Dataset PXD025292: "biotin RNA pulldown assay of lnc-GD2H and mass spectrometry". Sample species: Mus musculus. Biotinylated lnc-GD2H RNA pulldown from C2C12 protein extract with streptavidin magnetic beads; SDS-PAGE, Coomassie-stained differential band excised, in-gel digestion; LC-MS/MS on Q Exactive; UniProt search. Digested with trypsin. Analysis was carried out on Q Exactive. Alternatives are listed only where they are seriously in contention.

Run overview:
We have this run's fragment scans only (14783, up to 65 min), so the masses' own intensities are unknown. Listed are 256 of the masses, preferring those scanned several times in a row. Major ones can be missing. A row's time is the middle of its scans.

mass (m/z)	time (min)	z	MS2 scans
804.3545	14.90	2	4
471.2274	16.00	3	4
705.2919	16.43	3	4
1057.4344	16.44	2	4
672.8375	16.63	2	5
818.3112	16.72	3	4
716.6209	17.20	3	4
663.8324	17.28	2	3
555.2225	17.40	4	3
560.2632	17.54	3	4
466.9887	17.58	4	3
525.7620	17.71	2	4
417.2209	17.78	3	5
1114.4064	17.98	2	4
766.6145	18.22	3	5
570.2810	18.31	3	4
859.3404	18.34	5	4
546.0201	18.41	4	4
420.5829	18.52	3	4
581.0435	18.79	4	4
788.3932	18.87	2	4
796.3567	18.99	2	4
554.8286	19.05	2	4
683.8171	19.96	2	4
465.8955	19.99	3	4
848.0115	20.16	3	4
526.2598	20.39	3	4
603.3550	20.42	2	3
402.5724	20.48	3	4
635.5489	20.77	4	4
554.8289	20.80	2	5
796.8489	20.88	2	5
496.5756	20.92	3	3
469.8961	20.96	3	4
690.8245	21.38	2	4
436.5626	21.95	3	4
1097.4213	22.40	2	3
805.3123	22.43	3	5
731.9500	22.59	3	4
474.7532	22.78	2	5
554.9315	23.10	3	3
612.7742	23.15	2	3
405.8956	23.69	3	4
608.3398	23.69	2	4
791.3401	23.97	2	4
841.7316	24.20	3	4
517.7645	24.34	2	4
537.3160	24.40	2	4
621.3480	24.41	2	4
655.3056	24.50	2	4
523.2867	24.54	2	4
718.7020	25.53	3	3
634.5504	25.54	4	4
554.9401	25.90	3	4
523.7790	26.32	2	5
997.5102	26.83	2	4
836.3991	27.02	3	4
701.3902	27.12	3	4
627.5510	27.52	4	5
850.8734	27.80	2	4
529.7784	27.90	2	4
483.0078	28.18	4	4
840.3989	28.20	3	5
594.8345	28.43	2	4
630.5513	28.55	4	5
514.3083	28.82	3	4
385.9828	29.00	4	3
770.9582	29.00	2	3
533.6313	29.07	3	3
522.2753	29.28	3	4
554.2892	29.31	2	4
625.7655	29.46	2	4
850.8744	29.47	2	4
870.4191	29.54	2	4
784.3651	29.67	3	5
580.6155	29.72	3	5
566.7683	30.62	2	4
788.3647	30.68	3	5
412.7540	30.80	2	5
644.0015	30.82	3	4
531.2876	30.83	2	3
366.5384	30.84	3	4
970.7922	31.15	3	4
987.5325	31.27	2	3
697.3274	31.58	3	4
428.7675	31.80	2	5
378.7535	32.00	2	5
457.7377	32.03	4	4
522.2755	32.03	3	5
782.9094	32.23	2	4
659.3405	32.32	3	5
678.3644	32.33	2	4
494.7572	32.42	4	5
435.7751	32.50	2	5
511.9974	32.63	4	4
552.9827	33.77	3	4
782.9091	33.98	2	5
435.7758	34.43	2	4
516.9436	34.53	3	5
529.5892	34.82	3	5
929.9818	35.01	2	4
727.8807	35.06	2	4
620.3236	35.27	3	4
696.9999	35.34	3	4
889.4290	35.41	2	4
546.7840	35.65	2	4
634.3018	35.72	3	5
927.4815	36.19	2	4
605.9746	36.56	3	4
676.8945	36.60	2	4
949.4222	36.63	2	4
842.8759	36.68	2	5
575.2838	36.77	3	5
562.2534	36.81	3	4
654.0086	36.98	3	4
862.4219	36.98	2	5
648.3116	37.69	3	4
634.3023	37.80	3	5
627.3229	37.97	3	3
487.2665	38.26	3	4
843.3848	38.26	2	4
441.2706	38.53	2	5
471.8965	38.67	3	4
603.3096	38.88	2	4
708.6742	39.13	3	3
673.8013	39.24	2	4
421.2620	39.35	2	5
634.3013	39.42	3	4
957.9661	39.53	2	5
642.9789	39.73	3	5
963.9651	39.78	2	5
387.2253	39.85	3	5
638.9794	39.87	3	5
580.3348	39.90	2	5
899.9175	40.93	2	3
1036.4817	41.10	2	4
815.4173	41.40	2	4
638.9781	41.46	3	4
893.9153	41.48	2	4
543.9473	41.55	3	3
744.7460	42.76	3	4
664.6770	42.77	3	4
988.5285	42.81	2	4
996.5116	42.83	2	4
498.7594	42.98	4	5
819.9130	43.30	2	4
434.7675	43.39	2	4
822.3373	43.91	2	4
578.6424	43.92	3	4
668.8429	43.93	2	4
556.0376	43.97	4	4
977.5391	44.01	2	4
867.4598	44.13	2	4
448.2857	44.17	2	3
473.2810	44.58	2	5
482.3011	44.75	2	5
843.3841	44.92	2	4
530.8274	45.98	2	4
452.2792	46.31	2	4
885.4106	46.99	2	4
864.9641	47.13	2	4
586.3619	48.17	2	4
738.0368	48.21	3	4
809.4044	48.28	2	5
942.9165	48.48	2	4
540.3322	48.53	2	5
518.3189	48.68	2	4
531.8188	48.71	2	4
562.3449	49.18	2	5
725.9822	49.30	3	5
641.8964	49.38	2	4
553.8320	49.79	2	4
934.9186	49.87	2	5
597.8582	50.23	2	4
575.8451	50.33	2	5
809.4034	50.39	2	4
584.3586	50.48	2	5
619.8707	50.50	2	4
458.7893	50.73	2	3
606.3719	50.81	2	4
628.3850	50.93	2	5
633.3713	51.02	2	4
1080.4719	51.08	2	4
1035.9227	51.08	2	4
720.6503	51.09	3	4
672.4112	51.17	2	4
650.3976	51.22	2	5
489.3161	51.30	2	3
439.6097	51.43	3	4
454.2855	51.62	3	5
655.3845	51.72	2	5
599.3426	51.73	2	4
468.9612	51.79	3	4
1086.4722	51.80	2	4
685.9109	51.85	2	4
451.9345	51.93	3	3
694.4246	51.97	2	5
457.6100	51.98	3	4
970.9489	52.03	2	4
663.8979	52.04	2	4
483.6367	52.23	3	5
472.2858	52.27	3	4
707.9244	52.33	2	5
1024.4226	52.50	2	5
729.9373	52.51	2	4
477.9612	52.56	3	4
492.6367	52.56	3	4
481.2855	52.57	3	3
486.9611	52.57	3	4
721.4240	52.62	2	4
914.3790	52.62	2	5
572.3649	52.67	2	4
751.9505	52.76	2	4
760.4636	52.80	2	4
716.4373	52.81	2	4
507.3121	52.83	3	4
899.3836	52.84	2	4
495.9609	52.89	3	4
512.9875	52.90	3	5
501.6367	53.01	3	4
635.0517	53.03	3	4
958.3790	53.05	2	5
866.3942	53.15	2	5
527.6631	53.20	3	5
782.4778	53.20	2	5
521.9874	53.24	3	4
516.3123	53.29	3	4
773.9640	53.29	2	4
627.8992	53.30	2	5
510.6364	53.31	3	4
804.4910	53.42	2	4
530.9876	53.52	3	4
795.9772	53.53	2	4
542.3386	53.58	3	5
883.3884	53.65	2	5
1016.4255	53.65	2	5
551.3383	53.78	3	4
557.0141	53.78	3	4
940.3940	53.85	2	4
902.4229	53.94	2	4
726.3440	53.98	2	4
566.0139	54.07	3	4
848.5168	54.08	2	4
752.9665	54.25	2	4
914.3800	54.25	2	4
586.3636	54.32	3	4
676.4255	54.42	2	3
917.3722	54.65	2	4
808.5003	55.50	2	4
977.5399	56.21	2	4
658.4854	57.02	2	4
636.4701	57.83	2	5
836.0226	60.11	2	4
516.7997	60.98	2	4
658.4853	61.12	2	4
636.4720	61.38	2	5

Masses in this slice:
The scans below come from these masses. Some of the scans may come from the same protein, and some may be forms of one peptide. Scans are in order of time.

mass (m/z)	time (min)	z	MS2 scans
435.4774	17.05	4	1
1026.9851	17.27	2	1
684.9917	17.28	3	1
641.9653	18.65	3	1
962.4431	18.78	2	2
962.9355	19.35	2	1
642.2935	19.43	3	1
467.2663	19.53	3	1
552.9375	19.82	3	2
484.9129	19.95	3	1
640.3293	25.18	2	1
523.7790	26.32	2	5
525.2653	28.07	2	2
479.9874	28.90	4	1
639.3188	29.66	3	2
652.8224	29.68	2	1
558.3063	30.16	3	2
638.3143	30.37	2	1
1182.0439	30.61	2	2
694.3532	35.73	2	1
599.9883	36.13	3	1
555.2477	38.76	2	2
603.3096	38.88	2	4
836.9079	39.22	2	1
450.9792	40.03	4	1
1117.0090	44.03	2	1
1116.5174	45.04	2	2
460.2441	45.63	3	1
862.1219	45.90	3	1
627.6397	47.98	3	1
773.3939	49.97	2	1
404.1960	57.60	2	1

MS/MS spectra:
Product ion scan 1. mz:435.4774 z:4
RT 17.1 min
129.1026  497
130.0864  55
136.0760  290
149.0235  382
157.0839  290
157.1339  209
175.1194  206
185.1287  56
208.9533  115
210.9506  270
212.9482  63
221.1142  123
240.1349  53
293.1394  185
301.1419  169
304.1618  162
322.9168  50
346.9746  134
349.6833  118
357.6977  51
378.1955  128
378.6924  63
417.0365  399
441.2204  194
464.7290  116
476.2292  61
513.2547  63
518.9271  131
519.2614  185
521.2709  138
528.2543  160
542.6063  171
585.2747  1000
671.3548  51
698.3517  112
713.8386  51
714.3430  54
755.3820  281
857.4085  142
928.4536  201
Suggested sequence: LAKDREAAEGLGSHER, probability 0.99
From: Calpain-2 catalytic subunit (Capn2, O08529)
Interpreted peaks: {"157.1339": "a2", "175.1194": "y1", "185.1287": "b2", "221.1142": "y3^2", "293.1394": "y5^2", "304.1618": "y2", "349.6833": "y6^2", "378.1955": "y7^2", "441.2204": "y3", "476.2292": "y13^3", "518.9271": "y14^3", "519.2614": "y14^3 isotope", "521.2709": "b10^2", "528.2543": "y4", "542.6063": "y15^3", "585.2747": "y5", "713.8386": "y13^2", "714.3430": "y13^2 isotope", "755.3820": "y7"}

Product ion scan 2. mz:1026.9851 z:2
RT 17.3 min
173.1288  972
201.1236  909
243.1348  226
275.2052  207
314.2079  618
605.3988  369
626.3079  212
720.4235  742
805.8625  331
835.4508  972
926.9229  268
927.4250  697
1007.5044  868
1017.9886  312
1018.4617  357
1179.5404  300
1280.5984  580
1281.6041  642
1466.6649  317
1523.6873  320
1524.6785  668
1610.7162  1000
Suggested sequence: TVLESGGETGDGDN(+0.98)DTTKKK, probability 0.99
From: H/ACA ribonucleoprotein complex subunit DKC1 (Dkc1, Q9ESX5)
Interpreted peaks: {"173.1288": "a2", "201.1236": "b2", "243.1348": "internal-LE", "275.2052": "y2", "314.2079": "b3", "605.3988": "y5", "626.3079": "b7-18", "720.4235": "y6", "805.8625": "y16^2", "835.4508": "y7", "926.9229": "y18^2", "1007.5044": "y9", "1017.9886": "precursor-18^2", "1018.4617": "precursor-17^2", "1179.5404": "y11", "1280.5984": "y12", "1281.6041": "y12 isotope", "1466.6649": "y14", "1523.6873": "y15", "1610.7162": "y16"}

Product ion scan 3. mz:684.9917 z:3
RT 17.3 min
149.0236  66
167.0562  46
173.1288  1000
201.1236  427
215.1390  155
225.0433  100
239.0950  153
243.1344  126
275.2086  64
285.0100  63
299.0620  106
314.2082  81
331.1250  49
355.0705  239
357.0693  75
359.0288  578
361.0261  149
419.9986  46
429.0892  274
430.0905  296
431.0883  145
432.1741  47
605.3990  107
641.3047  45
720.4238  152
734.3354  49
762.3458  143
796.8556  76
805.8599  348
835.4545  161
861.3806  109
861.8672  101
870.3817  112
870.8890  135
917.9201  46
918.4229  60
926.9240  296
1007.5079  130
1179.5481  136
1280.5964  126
Same neutral mass as scan 2, at another charge and at about the same time. Recurring here: that scan's y5, y6, y7, y9, y11, y12, y16^2 and y18^2.
Suggested sequence: TVLESGGETGDGDN(+0.98)DTTKKK, probability 0.99
From: H/ACA ribonucleoprotein complex subunit DKC1 (Dkc1, Q9ESX5)
Interpreted peaks: {"173.1288": "a2", "201.1236": "b2", "215.1390": "internal-LE-28", "243.1344": "internal-LE", "275.2086": "y2", "314.2082": "b3", "331.1250": "internal-ESGG", "605.3990": "y5", "720.4238": "y6", "762.3458": "y15^2", "796.8556": "y16-18^2", "805.8599": "y16^2", "835.4545": "y7", "861.3806": "y17-18^2", "861.8672": "y17-17^2", "870.3817": "y17^2", "870.8890": "y17^2 isotope", "917.9201": "y18-18^2", "918.4229": "y18-18^2 isotope", "926.9240": "y18^2", "1007.5079": "y9", "1179.5481": "y11", "1280.5964": "y12"}

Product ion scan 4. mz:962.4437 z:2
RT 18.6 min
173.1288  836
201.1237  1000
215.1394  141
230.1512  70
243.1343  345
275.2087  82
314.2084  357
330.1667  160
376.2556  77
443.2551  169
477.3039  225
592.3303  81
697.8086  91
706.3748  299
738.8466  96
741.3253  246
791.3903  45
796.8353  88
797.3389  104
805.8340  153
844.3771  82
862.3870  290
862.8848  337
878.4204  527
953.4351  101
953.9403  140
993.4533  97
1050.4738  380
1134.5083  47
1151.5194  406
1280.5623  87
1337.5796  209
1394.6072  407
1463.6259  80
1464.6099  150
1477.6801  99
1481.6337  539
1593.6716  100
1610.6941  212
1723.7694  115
Against scan 3, this peptide measures about 129.08 Da lighter. Shared peaks include scan 3's b2, b3 and y2. Shifted by that mass, divided by the ion's charge: that scan's y7 to 706.3748 (y6 here), y9 to 878.4204 (y8 here), y11 to 1050.4738 (y10 here), y12 to 1151.5194 (y11 here), y15^2 to 697.8086 (y14^2 here).
Suggested sequence: TVLESGGETGDGDNDTTKK, probability 0.99
From: H/ACA ribonucleoprotein complex subunit DKC1 (Dkc1, Q9ESX5)
Interpreted peaks: {"173.1288": "a2", "201.1237": "b2", "215.1394": "internal-LE-28", "230.1512": "internal-TK", "243.1343": "internal-LE", "275.2087": "y2", "314.2084": "b3", "330.1667": "internal-LES", "376.2556": "y3", "443.2551": "b4", "477.3039": "y4", "592.3303": "y5", "697.8086": "y14^2", "706.3748": "y6", "741.3253": "y15^2", "796.8353": "y16-18^2", "797.3389": "y16-17^2", "805.8340": "y16^2", "862.3870": "y17^2", "862.8848": "y17^2 isotope", "878.4204": "y8", "953.4351": "precursor-18^2", "953.9403": "precursor-17^2", "993.4533": "y9", "1050.4738": "y10", "1134.5083": "y11-17", "1151.5194": "y11", "1280.5623": "y12", "1337.5796": "y13", "1394.6072": "y14", "1463.6259": "y15-18", "1464.6099": "y15-17", "1481.6337": "y15", "1593.6716": "y16-17", "1610.6941": "y16", "1723.7694": "y17"}

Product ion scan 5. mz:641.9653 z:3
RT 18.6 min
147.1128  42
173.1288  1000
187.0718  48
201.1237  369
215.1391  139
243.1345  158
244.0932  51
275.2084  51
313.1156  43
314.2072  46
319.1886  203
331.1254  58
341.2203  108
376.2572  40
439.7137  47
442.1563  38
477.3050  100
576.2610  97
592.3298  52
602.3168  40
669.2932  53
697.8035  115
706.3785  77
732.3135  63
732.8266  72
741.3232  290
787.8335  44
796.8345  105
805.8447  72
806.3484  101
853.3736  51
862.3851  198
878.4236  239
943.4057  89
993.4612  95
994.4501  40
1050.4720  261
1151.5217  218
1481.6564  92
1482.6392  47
The same neutral mass as scan 4, at another charge and at about the same time. Shared peaks include scan 4's y9, y10, y11, y14^2, y15, y15^2, y16^2 and y17^2.
Suggested sequence: TVLESGGETGDGDNDTTKK, probability 0.99
From: H/ACA ribonucleoprotein complex subunit DKC1 (Dkc1, Q9ESX5)
Interpreted peaks: {"147.1128": "y1", "173.1288": "a2", "187.0718": "internal-GE", "201.1237": "b2", "215.1391": "internal-LE-28", "243.1345": "internal-LE", "244.0932": "internal-GGE", "275.2084": "y2", "313.1156": "internal-NDT-18", "314.2072": "b3", "331.1254": "internal-NDT", "376.2572": "y3", "439.7137": "y8^2", "477.3050": "y4", "576.2610": "y11^2", "592.3298": "y5", "669.2932": "y13^2", "697.8035": "y14^2", "706.3785": "y6", "732.3135": "y15-18^2", "741.3232": "y15^2", "796.8345": "y16-18^2", "805.8447": "y16^2", "806.3484": "y16^2 isotope", "853.3736": "y17-18^2", "862.3851": "y17^2", "878.4236": "y8", "993.4612": "y9", "1050.4720": "y10", "1151.5217": "y11", "1481.6564": "y15"}

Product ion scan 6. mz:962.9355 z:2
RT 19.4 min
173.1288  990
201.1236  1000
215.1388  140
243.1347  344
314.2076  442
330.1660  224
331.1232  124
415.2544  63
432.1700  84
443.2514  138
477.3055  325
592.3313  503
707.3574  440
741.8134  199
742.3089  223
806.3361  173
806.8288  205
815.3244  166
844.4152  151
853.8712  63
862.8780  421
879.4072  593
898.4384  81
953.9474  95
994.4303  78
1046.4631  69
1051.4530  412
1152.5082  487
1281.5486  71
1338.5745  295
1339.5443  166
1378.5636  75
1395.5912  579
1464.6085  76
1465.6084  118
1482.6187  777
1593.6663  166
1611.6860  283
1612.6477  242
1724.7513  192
Compared with scan 5, the neutral mass is about 0.98 Da heavier. Recurring here: scan 5's b2, b3, y4 and y5. Moved by the same mass: scan 5's y6 to 707.3574, y8 to 879.4072, y9 to 994.4303, y10 to 1051.4530, y11 to 1152.5082.
Suggested sequence: TVLESGGETGDGDN(+0.98)DTTKK, probability 0.99
From: H/ACA ribonucleoprotein complex subunit DKC1 (Dkc1, Q9ESX5)
Interpreted peaks: {"173.1288": "a2", "201.1236": "b2", "215.1388": "internal-LE-28", "243.1347": "internal-LE", "314.2076": "b3", "330.1660": "internal-LES", "331.1232": "internal-ESGG", "415.2544": "a4", "443.2514": "b4", "477.3055": "y4", "592.3313": "y5", "707.3574": "y6", "741.8134": "y15^2", "742.3089": "y15^2 isotope", "806.3361": "y16^2", "853.8712": "y17-18^2", "862.8780": "y17^2", "879.4072": "y8", "994.4303": "y9", "1046.4631": "b11", "1051.4530": "y10", "1152.5082": "y11", "1281.5486": "y12", "1338.5745": "y13", "1378.5636": "y14-17", "1395.5912": "y14", "1464.6085": "y15-18", "1465.6084": "y15-17", "1482.6187": "y15", "1593.6663": "y16-18", "1724.7513": "y17"}

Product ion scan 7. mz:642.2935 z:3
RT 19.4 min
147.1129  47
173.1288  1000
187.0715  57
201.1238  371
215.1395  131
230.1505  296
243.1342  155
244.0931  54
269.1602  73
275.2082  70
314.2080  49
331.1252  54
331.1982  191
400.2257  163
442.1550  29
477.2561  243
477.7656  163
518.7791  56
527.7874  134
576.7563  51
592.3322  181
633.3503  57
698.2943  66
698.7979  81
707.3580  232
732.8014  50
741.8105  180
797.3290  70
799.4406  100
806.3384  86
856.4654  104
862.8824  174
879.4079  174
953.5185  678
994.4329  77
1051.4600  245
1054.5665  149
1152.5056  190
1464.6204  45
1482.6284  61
The same neutral mass as scan 6, in a different charge state and at about the same time. Recurring here: scan 6's y8, y9, y10, y11, y15, y15^2, y16^2 and y17^2.
Suggested sequence: TVLESGGETGDGDN(+0.98)DTTKK, probability 0.99
From: H/ACA ribonucleoprotein complex subunit DKC1 (Dkc1, Q9ESX5)
Interpreted peaks: {"147.1129": "y1", "173.1288": "a2", "187.0715": "internal-GE", "201.1238": "b2", "215.1395": "internal-LE-28", "230.1505": "y4-18^2", "243.1342": "internal-LE", "244.0931": "internal-GGE", "275.2082": "y2", "314.2080": "b3", "331.1252": "internal-ESGG", "331.1982": "internal-TTK", "576.7563": "y11^2", "592.3322": "y5", "698.2943": "y14^2", "698.7979": "y14^2 isotope", "707.3580": "y6", "741.8105": "y15^2", "797.3290": "y16-18^2", "806.3384": "y16^2", "862.8824": "y17^2", "879.4079": "y8", "994.4329": "y9", "1051.4600": "y10", "1152.5056": "y11", "1464.6204": "y15-18", "1482.6284": "y15"}

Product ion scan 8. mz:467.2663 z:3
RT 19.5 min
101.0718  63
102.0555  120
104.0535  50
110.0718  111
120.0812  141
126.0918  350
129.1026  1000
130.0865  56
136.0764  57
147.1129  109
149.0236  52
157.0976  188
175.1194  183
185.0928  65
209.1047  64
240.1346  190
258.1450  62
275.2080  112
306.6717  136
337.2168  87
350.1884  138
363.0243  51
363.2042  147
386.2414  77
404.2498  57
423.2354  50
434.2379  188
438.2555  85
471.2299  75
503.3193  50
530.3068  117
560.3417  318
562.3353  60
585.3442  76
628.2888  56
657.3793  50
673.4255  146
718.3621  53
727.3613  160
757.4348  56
Suggested sequence: SPEKEGVLGVEKK, probability 0.99
From: AP-3 complex subunit delta-1 (Ap3d1, O54774)
Interpreted peaks: {"102.0555": "immonium E", "129.1026": "y1-18", "130.0865": "y1-17", "147.1129": "y1", "157.0976": "a2", "185.0928": "b2", "275.2080": "y2", "337.2168": "y6^2", "386.2414": "y3-18", "404.2498": "y3", "438.2555": "y12^3", "503.3193": "y4", "560.3417": "y5", "628.2888": "b6", "673.4255": "y6", "727.3613": "b7"}

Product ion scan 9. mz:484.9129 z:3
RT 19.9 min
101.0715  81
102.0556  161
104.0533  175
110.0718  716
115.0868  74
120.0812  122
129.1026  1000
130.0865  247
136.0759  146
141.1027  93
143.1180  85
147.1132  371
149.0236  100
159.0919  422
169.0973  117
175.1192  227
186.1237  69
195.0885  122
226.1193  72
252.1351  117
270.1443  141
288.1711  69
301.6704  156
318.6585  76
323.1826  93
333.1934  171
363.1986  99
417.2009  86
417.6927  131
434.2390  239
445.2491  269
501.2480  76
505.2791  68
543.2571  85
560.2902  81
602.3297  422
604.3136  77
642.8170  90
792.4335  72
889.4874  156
Suggested sequence: HGKPTDNTPATWK, probability 0.99
From: H/ACA ribonucleoprotein complex subunit DKC1 (Dkc1, Q9ESX5)
Interpreted peaks: {"110.0718": "immonium H", "129.1026": "y1-18", "130.0865": "y1-17", "141.1027": "internal-PA-28", "147.1132": "y1", "159.0919": "immonium W", "169.0973": "internal-PA", "186.1237": "internal-GK", "195.0885": "b2", "252.1351": "b5-18^2", "270.1443": "internal-TPA", "301.6704": "y5^2", "318.6585": "b6^2", "323.1826": "b3", "333.1934": "y2", "417.2009": "b8-18^2", "417.6927": "b8-17^2", "434.2390": "y3", "501.2480": "b10-18^2", "505.2791": "y4", "602.3297": "y5"}

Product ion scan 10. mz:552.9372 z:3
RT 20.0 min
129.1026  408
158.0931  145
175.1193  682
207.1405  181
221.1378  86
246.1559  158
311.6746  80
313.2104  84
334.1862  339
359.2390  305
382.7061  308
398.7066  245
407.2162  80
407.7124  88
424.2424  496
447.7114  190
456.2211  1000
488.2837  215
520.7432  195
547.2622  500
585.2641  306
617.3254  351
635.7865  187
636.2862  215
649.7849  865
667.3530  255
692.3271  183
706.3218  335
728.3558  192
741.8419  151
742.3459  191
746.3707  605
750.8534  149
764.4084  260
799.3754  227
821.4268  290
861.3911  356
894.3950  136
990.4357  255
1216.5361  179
Suggested sequence: RRQPEEDEEELAR, probability 0.99
From: AP-3 complex subunit delta-1 (Ap3d1, O54774)
Interpreted peaks: {"158.0931": "y1-17", "175.1193": "y1", "221.1378": "b3^2", "246.1559": "y2", "313.2104": "b2", "334.1862": "b5^2", "359.2390": "y3", "398.7066": "b6^2", "424.2424": "b3-17", "447.7114": "b7-17^2", "456.2211": "b7^2", "488.2837": "y4", "520.7432": "b8^2", "547.2622": "precursor-17^3", "585.2641": "b9^2", "617.3254": "y5", "649.7849": "b10^2", "706.3218": "b11^2", "728.3558": "y6-18", "741.8419": "b12^2", "742.3459": "y12-17^2", "746.3707": "y6", "750.8534": "y12^2", "861.3911": "y7", "990.4357": "y8", "1216.5361": "y10"}

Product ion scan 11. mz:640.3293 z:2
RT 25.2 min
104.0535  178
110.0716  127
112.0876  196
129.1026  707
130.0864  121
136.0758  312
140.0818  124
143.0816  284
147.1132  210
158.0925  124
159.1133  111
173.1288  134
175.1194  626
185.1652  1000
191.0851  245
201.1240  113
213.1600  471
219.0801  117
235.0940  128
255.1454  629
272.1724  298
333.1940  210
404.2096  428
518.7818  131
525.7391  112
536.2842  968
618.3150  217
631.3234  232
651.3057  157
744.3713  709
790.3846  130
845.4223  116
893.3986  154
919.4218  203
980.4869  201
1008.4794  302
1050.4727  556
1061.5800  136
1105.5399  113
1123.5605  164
Suggested sequence: VIMERDTYPR, probability 0.99
From: H/ACA ribonucleoprotein complex subunit DKC1 (Dkc1, Q9ESX5)
Interpreted peaks: {"104.0535": "immonium M", "112.0876": "immonium R-17", "136.0758": "immonium Y", "158.0925": "y1-17", "175.1194": "y1", "185.1652": "a2", "213.1600": "b2", "255.1454": "y2-17", "272.1724": "y2", "404.2096": "y6^2", "525.7391": "y8-17^2", "536.2842": "y4", "631.3234": "precursor-18^2", "651.3057": "y5", "744.3713": "b6", "790.3846": "y6-17", "845.4223": "b7", "919.4218": "y7-17", "980.4869": "a8", "1008.4794": "b8", "1050.4727": "y8-17", "1105.5399": "b9"}

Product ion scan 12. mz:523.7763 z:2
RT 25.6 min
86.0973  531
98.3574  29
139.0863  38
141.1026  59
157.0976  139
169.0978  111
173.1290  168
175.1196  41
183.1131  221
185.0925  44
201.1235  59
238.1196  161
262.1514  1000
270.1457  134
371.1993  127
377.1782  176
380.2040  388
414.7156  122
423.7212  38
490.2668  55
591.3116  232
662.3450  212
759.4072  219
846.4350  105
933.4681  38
Suggested sequence: no confident match

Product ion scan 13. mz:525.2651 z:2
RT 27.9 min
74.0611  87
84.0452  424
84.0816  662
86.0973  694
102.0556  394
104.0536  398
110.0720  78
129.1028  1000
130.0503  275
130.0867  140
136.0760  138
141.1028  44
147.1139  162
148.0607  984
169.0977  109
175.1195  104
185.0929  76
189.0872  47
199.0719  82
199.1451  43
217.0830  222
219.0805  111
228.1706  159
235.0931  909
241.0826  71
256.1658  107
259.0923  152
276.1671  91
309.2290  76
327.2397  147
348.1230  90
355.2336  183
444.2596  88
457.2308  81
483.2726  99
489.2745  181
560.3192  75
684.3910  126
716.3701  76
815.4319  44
Suggested sequence: VKVVEEMSE, probability 0.99
From: H/ACA ribonucleoprotein complex subunit DKC1 (Dkc1, Q9ESX5)
Interpreted peaks: {"84.0452": "immonium E-18", "84.0816": "immonium K-17", "102.0556": "immonium E", "104.0536": "immonium M", "130.0503": "y1-18", "148.0607": "y1", "217.0830": "y2-18", "228.1706": "b2", "235.0931": "y2", "309.2290": "b3-18", "327.2397": "b3", "348.1230": "y3-18", "457.2308": "internal-VVEE", "684.3910": "b6", "815.4319": "b7"}

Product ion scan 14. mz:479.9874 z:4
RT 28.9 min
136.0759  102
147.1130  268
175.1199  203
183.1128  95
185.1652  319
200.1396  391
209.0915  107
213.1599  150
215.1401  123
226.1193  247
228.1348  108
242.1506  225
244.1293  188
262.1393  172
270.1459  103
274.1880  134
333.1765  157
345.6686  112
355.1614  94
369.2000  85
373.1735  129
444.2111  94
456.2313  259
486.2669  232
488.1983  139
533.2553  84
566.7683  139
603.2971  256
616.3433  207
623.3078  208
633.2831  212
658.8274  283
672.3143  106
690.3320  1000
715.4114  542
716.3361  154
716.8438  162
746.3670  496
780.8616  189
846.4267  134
Suggested sequence: LDKEN(+0.98)ALDRAEQAEADK, probability 0.75 / LDKEN(+0.98)AIDRAEQAEADK, probability 0.25
From: Tropomyosin alpha-1 chain (Tpm1, P58771) (or a close relative)
Interpreted peaks (top candidate): {"147.1130": "y1", "244.1293": "y2-18", "262.1393": "y2", "333.1765": "y3", "355.1614": "internal-DKE-18", "373.1735": "internal-DKE", "444.2111": "y4-18", "488.1983": "internal-DKEN(+0.98)", "533.2553": "y5", "566.7683": "y10^2", "623.3078": "y11^2", "658.8274": "y12^2", "672.3143": "b6", "716.3361": "y13^2", "716.8438": "y13^2 isotope", "780.8616": "y14^2"}

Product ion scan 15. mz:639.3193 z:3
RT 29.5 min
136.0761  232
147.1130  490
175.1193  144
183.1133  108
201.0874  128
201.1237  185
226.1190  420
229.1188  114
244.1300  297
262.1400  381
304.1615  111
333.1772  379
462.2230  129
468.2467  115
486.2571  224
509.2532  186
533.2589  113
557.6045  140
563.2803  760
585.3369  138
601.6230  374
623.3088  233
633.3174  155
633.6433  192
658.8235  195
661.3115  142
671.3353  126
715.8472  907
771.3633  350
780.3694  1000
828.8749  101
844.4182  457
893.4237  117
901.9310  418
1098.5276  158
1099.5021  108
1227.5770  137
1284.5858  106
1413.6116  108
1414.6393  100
Suggested sequence: LDKENAIDRAEQAEADK, probability 0.50 / LDKENALDRAEQAEADK, probability 0.50
From: Tropomyosin alpha-1 chain (Tpm1, P58771) (or a close relative)
Interpreted peaks (top candidate): {"147.1130": "y1", "201.0874": "internal-AE", "201.1237": "a2", "229.1188": "b2", "244.1300": "y2-18", "262.1400": "y2", "333.1772": "y3", "462.2230": "y4", "468.2467": "b4-18", "486.2571": "b4", "509.2532": "y9^2", "533.2589": "y5", "563.2803": "y15^3", "601.6230": "y16^3", "623.3088": "y11^2", "633.3174": "precursor-18^3", "633.6433": "precursor-17^3", "658.8235": "y12^2", "661.3115": "y6", "671.3353": "b6", "715.8472": "y13^2", "771.3633": "y14-18^2", "780.3694": "y14^2", "844.4182": "y15^2", "893.4237": "y16-17^2", "901.9310": "y16^2"}

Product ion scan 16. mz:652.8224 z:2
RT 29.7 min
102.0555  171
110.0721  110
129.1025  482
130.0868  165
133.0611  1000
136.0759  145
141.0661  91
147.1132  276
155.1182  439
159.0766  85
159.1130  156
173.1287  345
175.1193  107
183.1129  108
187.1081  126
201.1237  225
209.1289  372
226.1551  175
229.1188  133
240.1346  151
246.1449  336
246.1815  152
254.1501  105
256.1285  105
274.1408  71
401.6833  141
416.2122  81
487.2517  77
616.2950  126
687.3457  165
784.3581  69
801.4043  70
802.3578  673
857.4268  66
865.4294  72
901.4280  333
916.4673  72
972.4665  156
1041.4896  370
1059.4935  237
Suggested sequence: KATDAEADVASLN, probability 0.99
From: Tropomyosin alpha-1 chain (Tpm1, P58771) (or a close relative)
Interpreted peaks: {"102.0555": "immonium E", "133.0611": "y1", "141.0661": "internal-AS-18", "159.0766": "internal-AS", "173.1287": "internal-SL-28", "183.1129": "b2-17", "201.1237": "internal-SL", "229.1188": "y2-17", "246.1449": "y2", "401.6833": "b8^2", "416.2122": "b4", "487.2517": "b5", "616.2950": "b6", "802.3578": "b8", "901.4280": "b9", "972.4665": "b10", "1041.4896": "b11-18", "1059.4935": "b11"}

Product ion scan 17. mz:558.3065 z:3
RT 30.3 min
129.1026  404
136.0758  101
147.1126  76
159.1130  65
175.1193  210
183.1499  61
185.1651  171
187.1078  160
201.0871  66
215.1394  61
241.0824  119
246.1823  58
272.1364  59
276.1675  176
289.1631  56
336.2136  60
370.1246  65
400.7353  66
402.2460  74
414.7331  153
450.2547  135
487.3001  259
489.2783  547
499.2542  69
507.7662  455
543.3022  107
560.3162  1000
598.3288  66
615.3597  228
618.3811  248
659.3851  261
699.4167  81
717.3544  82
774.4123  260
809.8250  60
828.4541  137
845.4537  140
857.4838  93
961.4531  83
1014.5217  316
Suggested sequence: KLRETAEADVASLNR, probability 0.99
From: a variant or close relative of Tropomyosin alpha-1 chain (Tpm1, P58771)
Interpreted peaks: {"175.1193": "y1", "201.0871": "internal-AE", "272.1364": "y2-17", "289.1631": "y2", "402.2460": "y3", "414.7331": "b7^2", "450.2547": "b8^2", "489.2783": "y4", "499.2542": "b9-17^2", "507.7662": "b9^2", "560.3162": "y5", "659.3851": "y6", "699.4167": "b6", "774.4123": "y7", "828.4541": "b7", "845.4537": "y8", "1014.5217": "b9"}

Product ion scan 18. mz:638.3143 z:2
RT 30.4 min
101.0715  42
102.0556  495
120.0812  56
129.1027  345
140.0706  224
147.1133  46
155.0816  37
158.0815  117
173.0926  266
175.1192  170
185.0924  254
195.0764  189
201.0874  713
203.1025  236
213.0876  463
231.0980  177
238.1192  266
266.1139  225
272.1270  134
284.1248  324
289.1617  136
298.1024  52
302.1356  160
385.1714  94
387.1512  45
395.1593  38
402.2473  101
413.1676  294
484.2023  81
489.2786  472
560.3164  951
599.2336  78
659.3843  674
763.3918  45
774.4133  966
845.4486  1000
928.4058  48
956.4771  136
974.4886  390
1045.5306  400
Compared with scan 17, the neutral mass is about 397.28 Da lighter. The peaks in common include scan 17's y1, y2, y3, y4, y5, y6, y7 and y8. Shifted by that mass: that scan's b6 to 302.1356 (b3 here).
Suggested sequence: ETAEADVASLNR, probability 0.99
From: a variant or close relative of Tropomyosin alpha-1 chain (Tpm1, P58771)
Interpreted peaks: {"102.0556": "a1", "155.0816": "internal-TA-18", "173.0926": "internal-TA", "175.1192": "y1", "201.0874": "internal-AE", "203.1025": "a2", "213.0876": "b2-18", "231.0980": "b2", "272.1270": "internal-AEA", "284.1248": "b3-18", "289.1617": "y2", "302.1356": "b3", "387.1512": "internal-AEAD", "402.2473": "y3", "413.1676": "b4-18", "484.2023": "b5-18", "489.2786": "y4", "560.3164": "y5", "599.2336": "b6-18", "659.3843": "y6", "774.4133": "y7", "845.4486": "y8", "956.4771": "y9-18", "974.4886": "y9", "1045.5306": "y10"}

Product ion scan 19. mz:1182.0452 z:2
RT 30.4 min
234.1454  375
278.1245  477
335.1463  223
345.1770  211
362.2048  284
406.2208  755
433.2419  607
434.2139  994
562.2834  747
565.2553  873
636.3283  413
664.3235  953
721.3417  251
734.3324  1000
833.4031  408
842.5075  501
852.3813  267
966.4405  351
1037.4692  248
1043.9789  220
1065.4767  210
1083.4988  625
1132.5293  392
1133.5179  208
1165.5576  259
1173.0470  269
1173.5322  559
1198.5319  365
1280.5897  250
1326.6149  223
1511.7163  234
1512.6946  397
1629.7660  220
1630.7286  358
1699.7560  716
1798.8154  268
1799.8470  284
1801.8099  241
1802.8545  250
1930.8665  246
Suggested sequence: unassigned

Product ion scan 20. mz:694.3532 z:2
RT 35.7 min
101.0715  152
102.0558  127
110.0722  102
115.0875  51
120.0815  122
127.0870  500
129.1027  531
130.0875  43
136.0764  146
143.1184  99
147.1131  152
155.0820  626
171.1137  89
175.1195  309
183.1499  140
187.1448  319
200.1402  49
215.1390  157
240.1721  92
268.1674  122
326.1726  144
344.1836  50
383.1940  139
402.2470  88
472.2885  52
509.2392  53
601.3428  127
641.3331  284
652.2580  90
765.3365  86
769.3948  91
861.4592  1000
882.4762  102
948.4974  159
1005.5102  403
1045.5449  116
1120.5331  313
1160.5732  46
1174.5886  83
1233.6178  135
Suggested sequence: GPLDGSPYAQVQR, probability 0.99
From: Tensin-2 (Tns2, Q8CGB6)
Interpreted peaks: {"101.0715": "immonium Q", "127.0870": "a2", "136.0764": "immonium Y", "155.0820": "b2", "175.1195": "y1", "240.1721": "a3", "268.1674": "b3", "326.1726": "internal-PLD", "383.1940": "b4", "402.2470": "y3", "509.2392": "b6-18", "601.3428": "y5", "861.4592": "y7", "948.4974": "y8", "1005.5102": "y9", "1120.5331": "y10", "1233.6178": "y11"}

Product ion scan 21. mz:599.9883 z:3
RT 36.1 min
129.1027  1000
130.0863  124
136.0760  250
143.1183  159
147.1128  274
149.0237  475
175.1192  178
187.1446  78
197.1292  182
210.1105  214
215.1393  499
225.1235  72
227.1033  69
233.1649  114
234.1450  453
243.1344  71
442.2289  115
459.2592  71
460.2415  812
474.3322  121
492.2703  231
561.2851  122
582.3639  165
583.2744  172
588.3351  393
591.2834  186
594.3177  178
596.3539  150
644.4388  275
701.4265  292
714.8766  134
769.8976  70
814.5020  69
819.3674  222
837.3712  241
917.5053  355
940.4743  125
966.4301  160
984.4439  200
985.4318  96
Suggested sequence: EIQHAEEFLIKPESK, probability 0.99
From: H/ACA ribonucleoprotein complex subunit DKC1 (Dkc1, Q9ESX5)
Interpreted peaks: {"129.1027": "y1-18", "130.0863": "y1-17", "147.1128": "y1", "215.1393": "a2", "225.1235": "b2-18", "227.1033": "internal-PE", "234.1450": "y2", "243.1344": "b2", "442.2289": "y4-18", "460.2415": "y4", "588.3351": "y5", "701.4265": "y6", "769.8976": "y13-17^2", "814.5020": "y7", "819.3674": "b7-18", "837.3712": "b7", "966.4301": "b8-18", "984.4439": "b8"}

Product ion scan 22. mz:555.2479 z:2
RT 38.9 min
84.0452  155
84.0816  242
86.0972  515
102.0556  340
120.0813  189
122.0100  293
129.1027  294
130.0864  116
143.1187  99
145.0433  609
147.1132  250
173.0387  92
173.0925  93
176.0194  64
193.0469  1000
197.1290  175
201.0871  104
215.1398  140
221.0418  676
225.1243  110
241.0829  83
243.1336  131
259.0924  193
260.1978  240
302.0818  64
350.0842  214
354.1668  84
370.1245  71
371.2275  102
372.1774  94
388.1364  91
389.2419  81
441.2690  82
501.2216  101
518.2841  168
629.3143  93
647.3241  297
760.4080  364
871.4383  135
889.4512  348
Suggested sequence: C(+45.99)AELEEELK, probability 0.99
From: Tropomyosin alpha-1 chain (Tpm1, P58771)
Interpreted peaks: {"84.0452": "immonium E-18", "84.0816": "immonium K-17", "86.0972": "immonium L/I", "102.0556": "immonium E", "122.0100": "a1", "129.1027": "y1-18", "130.0864": "y1-17", "147.1132": "y1", "173.0925": "internal-AE-28", "193.0469": "a2", "201.0871": "internal-AE", "215.1398": "internal-EL-28", "221.0418": "b2", "225.1243": "internal-EL-18", "241.0829": "internal-EE-18", "243.1336": "internal-EL", "259.0924": "internal-EE", "260.1978": "y2", "350.0842": "b3", "354.1668": "internal-ELE-18", "370.1245": "internal-EEE-18", "371.2275": "y3-18", "372.1774": "internal-ELE", "388.1364": "internal-EEE", "389.2419": "y3", "501.2216": "internal-ELEE", "518.2841": "y4", "629.3143": "y5-18", "647.3241": "y5", "760.4080": "y6", "871.4383": "y7-18", "889.4512": "y7"}

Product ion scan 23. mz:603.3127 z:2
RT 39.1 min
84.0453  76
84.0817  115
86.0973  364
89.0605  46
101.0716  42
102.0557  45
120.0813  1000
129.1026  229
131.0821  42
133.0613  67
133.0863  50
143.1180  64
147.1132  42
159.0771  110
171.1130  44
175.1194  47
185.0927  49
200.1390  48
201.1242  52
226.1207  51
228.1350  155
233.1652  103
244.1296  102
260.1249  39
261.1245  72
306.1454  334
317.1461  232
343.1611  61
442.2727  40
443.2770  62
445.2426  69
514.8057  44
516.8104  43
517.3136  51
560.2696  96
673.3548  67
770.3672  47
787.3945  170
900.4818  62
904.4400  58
Suggested sequence: TGFINLDKPSN, probability 0.99
From: H/ACA ribonucleoprotein complex subunit DKC1 (Dkc1, Q9ESX5)
Interpreted peaks: {"84.0817": "immonium K-17", "86.0973": "immonium L/I", "120.0813": "immonium F", "131.0821": "a2", "133.0613": "y1", "159.0771": "b2", "185.0927": "internal-PS", "200.1390": "internal-IN-28", "228.1350": "internal-IN", "244.1296": "internal-DK", "306.1454": "b3", "317.1461": "y3", "343.1611": "internal-NLD", "445.2426": "y4", "560.2696": "y5", "673.3548": "y6", "770.3672": "y7-17", "787.3945": "y7", "900.4818": "y8"}

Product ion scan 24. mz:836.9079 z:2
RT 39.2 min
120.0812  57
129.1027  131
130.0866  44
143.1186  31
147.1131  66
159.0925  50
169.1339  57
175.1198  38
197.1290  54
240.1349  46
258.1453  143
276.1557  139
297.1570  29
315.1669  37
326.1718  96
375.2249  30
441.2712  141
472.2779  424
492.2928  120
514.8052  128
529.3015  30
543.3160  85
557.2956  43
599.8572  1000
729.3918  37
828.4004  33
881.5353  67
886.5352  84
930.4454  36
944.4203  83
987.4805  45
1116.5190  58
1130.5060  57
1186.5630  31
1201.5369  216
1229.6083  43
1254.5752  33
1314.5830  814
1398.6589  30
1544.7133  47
Suggested sequence: KGEELEEEWAPVEK, probability 0.99
From: Adipocyte enhancer-binding protein 1 (Aebp1, Q640N1)
Interpreted peaks: {"129.1027": "y1-18", "130.0866": "y1-17", "147.1131": "y1", "159.0925": "immonium W", "258.1453": "y2-18", "276.1557": "y2", "297.1570": "b3-18", "315.1669": "b3", "326.1718": "internal-PVE", "375.2249": "y3", "472.2779": "y4", "529.3015": "a5", "543.3160": "y5", "557.2956": "b5", "729.3918": "y6", "828.4004": "precursor-17^2", "944.4203": "b8", "987.4805": "y8", "1116.5190": "y9", "1130.5060": "b9", "1201.5369": "b10", "1229.6083": "y10", "1544.7133": "y13"}

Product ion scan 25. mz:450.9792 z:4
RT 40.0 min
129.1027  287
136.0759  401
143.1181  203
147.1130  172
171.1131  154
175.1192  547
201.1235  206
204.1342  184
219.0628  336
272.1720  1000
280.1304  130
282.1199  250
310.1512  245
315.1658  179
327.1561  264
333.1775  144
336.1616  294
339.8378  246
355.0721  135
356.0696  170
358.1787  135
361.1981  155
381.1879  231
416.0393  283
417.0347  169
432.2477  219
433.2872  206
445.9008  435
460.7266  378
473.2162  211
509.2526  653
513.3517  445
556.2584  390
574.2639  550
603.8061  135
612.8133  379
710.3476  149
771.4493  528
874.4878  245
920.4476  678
Suggested sequence: TAHYTPLPC(+45.99)GSNPLKR, probability 0.99
From: H/ACA ribonucleoprotein complex subunit DKC1 (Dkc1, Q9ESX5)
Interpreted peaks: {"136.0759": "immonium Y", "175.1192": "y1", "310.1512": "b3", "327.1561": "b6-18^2", "336.1616": "b6^2", "339.8378": "y9^3", "460.7266": "y8^2", "473.2162": "b4", "509.2526": "y9^2", "513.3517": "y4", "556.2584": "b5-18", "574.2639": "b5", "771.4493": "y7", "920.4476": "y8"}

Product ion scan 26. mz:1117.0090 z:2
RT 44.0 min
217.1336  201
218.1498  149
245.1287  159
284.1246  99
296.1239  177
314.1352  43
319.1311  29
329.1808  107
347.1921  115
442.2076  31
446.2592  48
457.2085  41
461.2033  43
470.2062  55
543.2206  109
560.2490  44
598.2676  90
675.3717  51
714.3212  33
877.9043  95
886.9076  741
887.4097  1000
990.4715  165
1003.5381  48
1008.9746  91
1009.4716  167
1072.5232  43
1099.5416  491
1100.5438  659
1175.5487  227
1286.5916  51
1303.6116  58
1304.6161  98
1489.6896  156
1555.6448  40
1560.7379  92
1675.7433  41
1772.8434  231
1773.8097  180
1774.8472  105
Suggested sequence: DTPFPN(+0.98)AWQGQGEETQVEAK, probability 0.98
From: Adipocyte enhancer-binding protein 1 (Aebp1, Q640N1)
Interpreted peaks: {"217.1336": "internal-PF-28", "218.1498": "y2", "245.1287": "internal-PF", "284.1246": "internal-PN(+0.98)A", "296.1239": "b3-18", "314.1352": "b3", "329.1808": "y3-18", "347.1921": "y3", "446.2592": "y4", "457.2085": "internal-PFPN(+0.98)", "461.2033": "b4", "470.2062": "internal-PN(+0.98)AW", "675.3717": "y6", "714.3212": "internal-PFPN(+0.98)AW", "877.9043": "y16-18^2", "886.9076": "y16^2", "887.4097": "y16^2 isotope", "990.4715": "y9", "1008.9746": "y18^2", "1009.4716": "y18^2 isotope", "1175.5487": "y11", "1286.5916": "y12-17", "1303.6116": "y12", "1489.6896": "y13", "1560.7379": "y14", "1675.7433": "y15"}

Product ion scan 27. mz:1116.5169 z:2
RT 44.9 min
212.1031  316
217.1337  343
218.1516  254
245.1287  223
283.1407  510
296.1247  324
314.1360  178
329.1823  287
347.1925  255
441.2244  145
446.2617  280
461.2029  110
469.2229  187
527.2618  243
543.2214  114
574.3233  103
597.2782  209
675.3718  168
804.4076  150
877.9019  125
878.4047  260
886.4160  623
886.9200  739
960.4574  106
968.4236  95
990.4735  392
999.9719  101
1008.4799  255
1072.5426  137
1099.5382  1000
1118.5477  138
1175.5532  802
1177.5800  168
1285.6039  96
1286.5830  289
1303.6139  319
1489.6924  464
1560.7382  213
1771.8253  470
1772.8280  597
Compared with scan 26, the neutral mass is about 0.98 Da lighter. Recurring here: that scan's y3, y4, y6, y9, y11, y12, y13 and y14. Moved by the same mass, divided by the ion's charge: that scan's y16^2 to 886.4160, y18^2 to 1008.4799.
Suggested sequence: DTPFPNAWQGQGEETQVEAK, probability 0.99
From: Adipocyte enhancer-binding protein 1 (Aebp1, Q640N1)
Interpreted peaks: {"212.1031": "internal-PN", "217.1337": "internal-PF-28", "218.1516": "y2", "245.1287": "internal-PF", "283.1407": "internal-PNA", "296.1247": "b3-18", "314.1360": "b3", "329.1823": "y3-18", "347.1925": "y3", "446.2617": "y4", "461.2029": "b4", "469.2229": "internal-PNAW", "527.2618": "internal-PFPNA", "574.3233": "y5", "597.2782": "internal-PNAWQ", "675.3718": "y6", "804.4076": "y7", "877.9019": "y16-17^2", "878.4047": "y16-17^2 isotope", "886.4160": "y16^2", "886.9200": "y16^2 isotope", "990.4735": "y9", "999.9719": "y18-17^2", "1008.4799": "y18^2", "1175.5532": "y11", "1285.6039": "y12-18", "1286.5830": "y12-17", "1303.6139": "y12", "1489.6924": "y13", "1560.7382": "y14", "1771.8253": "y16", "1772.8280": "y16 isotope"}

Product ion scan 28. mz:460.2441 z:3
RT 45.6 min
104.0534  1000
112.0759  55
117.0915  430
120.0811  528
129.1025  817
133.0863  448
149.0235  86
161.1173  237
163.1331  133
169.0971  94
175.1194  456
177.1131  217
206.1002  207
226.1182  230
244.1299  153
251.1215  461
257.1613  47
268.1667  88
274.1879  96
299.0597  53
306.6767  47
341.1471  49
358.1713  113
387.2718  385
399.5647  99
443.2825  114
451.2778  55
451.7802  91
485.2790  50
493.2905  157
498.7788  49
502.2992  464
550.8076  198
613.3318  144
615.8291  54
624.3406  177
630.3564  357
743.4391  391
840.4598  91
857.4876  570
Suggested sequence: MFDKNLQDLVR, probability 0.99
From: AP-3 complex subunit delta-1 (Ap3d1, O54774)
Interpreted peaks: {"104.0534": "immonium M", "120.0811": "immonium F", "175.1194": "y1", "244.1299": "internal-DK", "251.1215": "a2", "257.1613": "y2-17", "274.1879": "y2", "306.6767": "y5-18^2", "358.1713": "internal-DKN", "387.2718": "y3", "493.2905": "y8^2", "502.2992": "y4", "550.8076": "y9^2", "613.3318": "y5-17", "615.8291": "y10-17^2", "624.3406": "y10^2", "630.3564": "y5", "743.4391": "y6", "840.4598": "y7-17", "857.4876": "y7"}

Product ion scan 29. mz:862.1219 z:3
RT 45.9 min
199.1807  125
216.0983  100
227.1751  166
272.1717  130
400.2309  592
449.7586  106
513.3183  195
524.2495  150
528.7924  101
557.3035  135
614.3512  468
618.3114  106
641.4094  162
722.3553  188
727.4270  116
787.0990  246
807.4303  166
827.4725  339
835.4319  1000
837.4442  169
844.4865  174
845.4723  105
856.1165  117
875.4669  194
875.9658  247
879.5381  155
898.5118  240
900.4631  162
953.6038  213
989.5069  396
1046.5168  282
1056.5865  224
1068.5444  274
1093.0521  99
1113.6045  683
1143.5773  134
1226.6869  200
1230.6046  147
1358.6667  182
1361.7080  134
Suggested sequence: (-17.03)-QDPIRELPGPGSQLGGTAGEKLPAGR, probability 0.99
From: Translation initiation factor eIF2B subunit delta (Eif2b4, Q61749)
Interpreted peaks: {"216.0983": "internal-SQ", "400.2309": "y4", "449.7586": "y9^2", "513.3183": "y5", "524.2495": "internal-PGPGSQ", "528.7924": "y11^2", "557.3035": "y12^2", "641.4094": "y6", "722.3553": "b6", "827.4725": "y8", "835.4319": "b7", "856.1165": "precursor-18^3", "875.4669": "y19^2", "875.9658": "y19^2 isotope", "898.5118": "y9", "989.5069": "b9", "1056.5865": "y11", "1068.5444": "b10-18", "1093.0521": "b22^2", "1113.6045": "y12", "1143.5773": "b11", "1226.6869": "y13", "1230.6046": "b12", "1358.6667": "b13"}

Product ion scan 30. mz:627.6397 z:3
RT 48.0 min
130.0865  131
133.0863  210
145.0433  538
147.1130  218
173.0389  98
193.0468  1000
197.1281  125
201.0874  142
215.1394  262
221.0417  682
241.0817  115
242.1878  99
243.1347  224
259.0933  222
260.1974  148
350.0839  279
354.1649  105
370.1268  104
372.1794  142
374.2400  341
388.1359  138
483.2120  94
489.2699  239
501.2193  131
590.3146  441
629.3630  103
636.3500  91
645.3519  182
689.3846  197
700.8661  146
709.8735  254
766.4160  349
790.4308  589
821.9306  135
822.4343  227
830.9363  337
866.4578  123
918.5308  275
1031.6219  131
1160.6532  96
Compared with scan 22, the neutral mass is about 771.42 Da heavier. The peaks in common include scan 22's b2, b3, y1 and y2. Moved by the same mass: that scan's y3 to 1160.6532 (y10 here).
Suggested sequence: C(+45.99)AELEEELKTVTN(+0.98)NLK, probability 0.85 / C(+45.99)AELEEELKTVTNN(+0.98)LK, probability 0.15
From: Tropomyosin alpha-1 chain (Tpm1, P58771)
Interpreted peaks (top candidate): {"130.0865": "y1-17", "147.1130": "y1", "193.0468": "a2", "201.0874": "internal-AE", "215.1394": "internal-EL-28", "221.0417": "b2", "241.0817": "internal-EE-18", "242.1878": "y2-18", "243.1347": "internal-EL", "259.0933": "internal-EE", "260.1974": "y2", "350.0839": "b3", "354.1649": "internal-ELE-18", "370.1268": "internal-EEE-18", "372.1794": "internal-ELE", "374.2400": "y3", "388.1359": "internal-EEE", "489.2699": "y4", "501.2193": "internal-ELEE", "590.3146": "y5", "636.3500": "y11-18^2", "645.3519": "y11^2", "689.3846": "y6", "700.8661": "y12-18^2", "709.8735": "y12^2", "766.4160": "y13^2", "790.4308": "y7", "821.9306": "y14-18^2", "822.4343": "y14-18^2 isotope", "830.9363": "y14^2", "866.4578": "y15^2", "918.5308": "y8", "1160.6532": "y10"}

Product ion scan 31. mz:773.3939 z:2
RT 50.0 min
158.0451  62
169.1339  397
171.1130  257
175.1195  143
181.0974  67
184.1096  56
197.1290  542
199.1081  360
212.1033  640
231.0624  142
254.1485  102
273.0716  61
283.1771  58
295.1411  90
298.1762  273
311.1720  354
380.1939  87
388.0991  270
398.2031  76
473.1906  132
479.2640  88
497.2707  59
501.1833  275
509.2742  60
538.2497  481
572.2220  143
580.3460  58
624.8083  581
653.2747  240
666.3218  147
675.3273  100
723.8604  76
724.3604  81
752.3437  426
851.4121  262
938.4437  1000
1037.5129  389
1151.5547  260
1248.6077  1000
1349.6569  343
Suggested sequence: VPTPNVSVVDLTC(+45.99)R, probability 0.99
From: Glyceraldehyde-3-phosphate dehydrogenase (Gapdh, P16858) (or a close relative)
Interpreted peaks: {"169.1339": "a2", "171.1130": "internal-PT-28", "175.1195": "y1", "181.0974": "internal-PT-18", "184.1096": "internal-PN-28", "197.1290": "b2", "199.1081": "internal-PT", "212.1033": "internal-PN", "298.1762": "b3", "311.1720": "internal-PNV", "398.2031": "internal-PNVS", "497.2707": "internal-PNVSV", "509.2742": "b5", "538.2497": "y4", "624.8083": "y11^2", "653.2747": "y5", "666.3218": "y12-18^2", "675.3273": "y12^2", "723.8604": "y13^2", "724.3604": "y13^2 isotope", "752.3437": "y6", "851.4121": "y7", "938.4437": "y8", "1037.5129": "y9", "1151.5547": "y10", "1248.6077": "y11", "1349.6569": "y12"}

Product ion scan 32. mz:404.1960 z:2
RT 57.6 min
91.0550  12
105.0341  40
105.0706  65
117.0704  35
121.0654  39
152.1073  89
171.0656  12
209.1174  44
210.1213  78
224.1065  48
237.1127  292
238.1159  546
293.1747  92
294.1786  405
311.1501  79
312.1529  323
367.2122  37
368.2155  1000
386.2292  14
Suggested sequence: (-17.03)-QLSDSFK, probability 0.65
From: FACT complex subunit SSRP1 (Ssrp1, Q08943), if the peptide is right
Interpreted peaks: {"294.1786": "y2", "312.1529": "b3"}

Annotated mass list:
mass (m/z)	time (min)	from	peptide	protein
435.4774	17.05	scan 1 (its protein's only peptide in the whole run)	LAKDREAAEGLGSHER	Capn2 (rests on one peptide)
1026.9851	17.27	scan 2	TVLESGGETGDGDN(+0.98)DTTKKK	Dkc1
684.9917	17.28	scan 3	TVLESGGETGDGDN(+0.98)DTTKKK	Dkc1
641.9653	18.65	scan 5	TVLESGGETGDGDNDTTKK	Dkc1
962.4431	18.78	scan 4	TVLESGGETGDGDNDTTKK	Dkc1
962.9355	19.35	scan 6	TVLESGGETGDGDN(+0.98)DTTKK	Dkc1
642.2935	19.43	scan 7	TVLESGGETGDGDN(+0.98)DTTKK	Dkc1
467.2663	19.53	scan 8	SPEKEGVLGVEKK	Ap3d1
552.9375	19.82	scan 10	RRQPEEDEEELAR	Ap3d1
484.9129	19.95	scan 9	HGKPTDNTPATWK	Dkc1
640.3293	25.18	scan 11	VIMERDTYPR	Dkc1
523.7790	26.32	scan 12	unknown	-
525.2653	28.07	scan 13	VKVVEEMSE	Dkc1
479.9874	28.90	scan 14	LDKEN(+0.98)ALDRAEQAEADK (I or L uncertain)	Tpm1 (or a close relative)
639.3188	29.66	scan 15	LDKENAIDRAEQAEADK (I or L uncertain)	Tpm1 (or a close relative)
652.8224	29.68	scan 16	KATDAEADVASLN	Tpm1 (or a close relative)
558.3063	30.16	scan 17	KLRETAEADVASLNR	a variant or close relative of Tpm1
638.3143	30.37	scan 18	ETAEADVASLNR	a variant or close relative of Tpm1
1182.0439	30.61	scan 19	unknown	-
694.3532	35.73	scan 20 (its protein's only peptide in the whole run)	GPLDGSPYAQVQR	Tns2 (rests on one peptide)
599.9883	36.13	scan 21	EIQHAEEFLIKPESK	Dkc1
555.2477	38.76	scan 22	C(+45.99)AELEEELK	Tpm1
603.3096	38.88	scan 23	TGFINLDKPSN	Dkc1
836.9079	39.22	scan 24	KGEELEEEWAPVEK	Aebp1
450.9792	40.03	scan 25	TAHYTPLPC(+45.99)GSNPLKR	Dkc1
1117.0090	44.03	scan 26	DTPFPN(+0.98)AWQGQGEETQVEAK	Aebp1
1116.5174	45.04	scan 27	DTPFPNAWQGQGEETQVEAK	Aebp1
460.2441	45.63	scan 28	MFDKNLQDLVR	Ap3d1
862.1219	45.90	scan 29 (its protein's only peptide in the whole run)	(-17.03)-QDPIRELPGPGSQLGGTAGEKLPAGR	Eif2b4 (rests on one peptide)
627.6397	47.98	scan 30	C(+45.99)AELEEELKTVTN(+0.98)NLK (site uncertain)	Tpm1
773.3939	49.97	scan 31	VPTPNVSVVDLTC(+45.99)R	Gapdh (or a close relative)
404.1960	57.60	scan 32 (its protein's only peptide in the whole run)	(-17.03)-QLSDSFK (uncertain)	Ssrp1, if the peptide is right (rests on one peptide)

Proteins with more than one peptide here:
- Scans 2, 3, 4, 5, 6, 7, 9, 11, 13, 21, 23 and 25: 8 peptides of H/ACA ribonucleoprotein complex subunit DKC1 (Dkc1, Q9ESX5). These scans cover residues 29-43, 66-81, 89-99, 369-378, 401-413, 477-496 and 501-509 of its 509 residues.
- Scans 8, 10 and 28: 3 peptides of AP-3 complex subunit delta-1 (Ap3d1, O54774). These scans cover residues 13-23, 655-667 and 825-837 of its 1199 residues.
- Scans 14, 15, 16, 17, 18, 22 and 30: 7 peptides of Tropomyosin alpha-1 chain (Tpm1, P58771) or of its close relatives.
- Scans 24, 26 and 27: 2 peptides of Adipocyte enhancer-binding protein 1 (Aebp1, Q640N1). These scans cover residues 196-215 and 360-373 of its 1128 residues.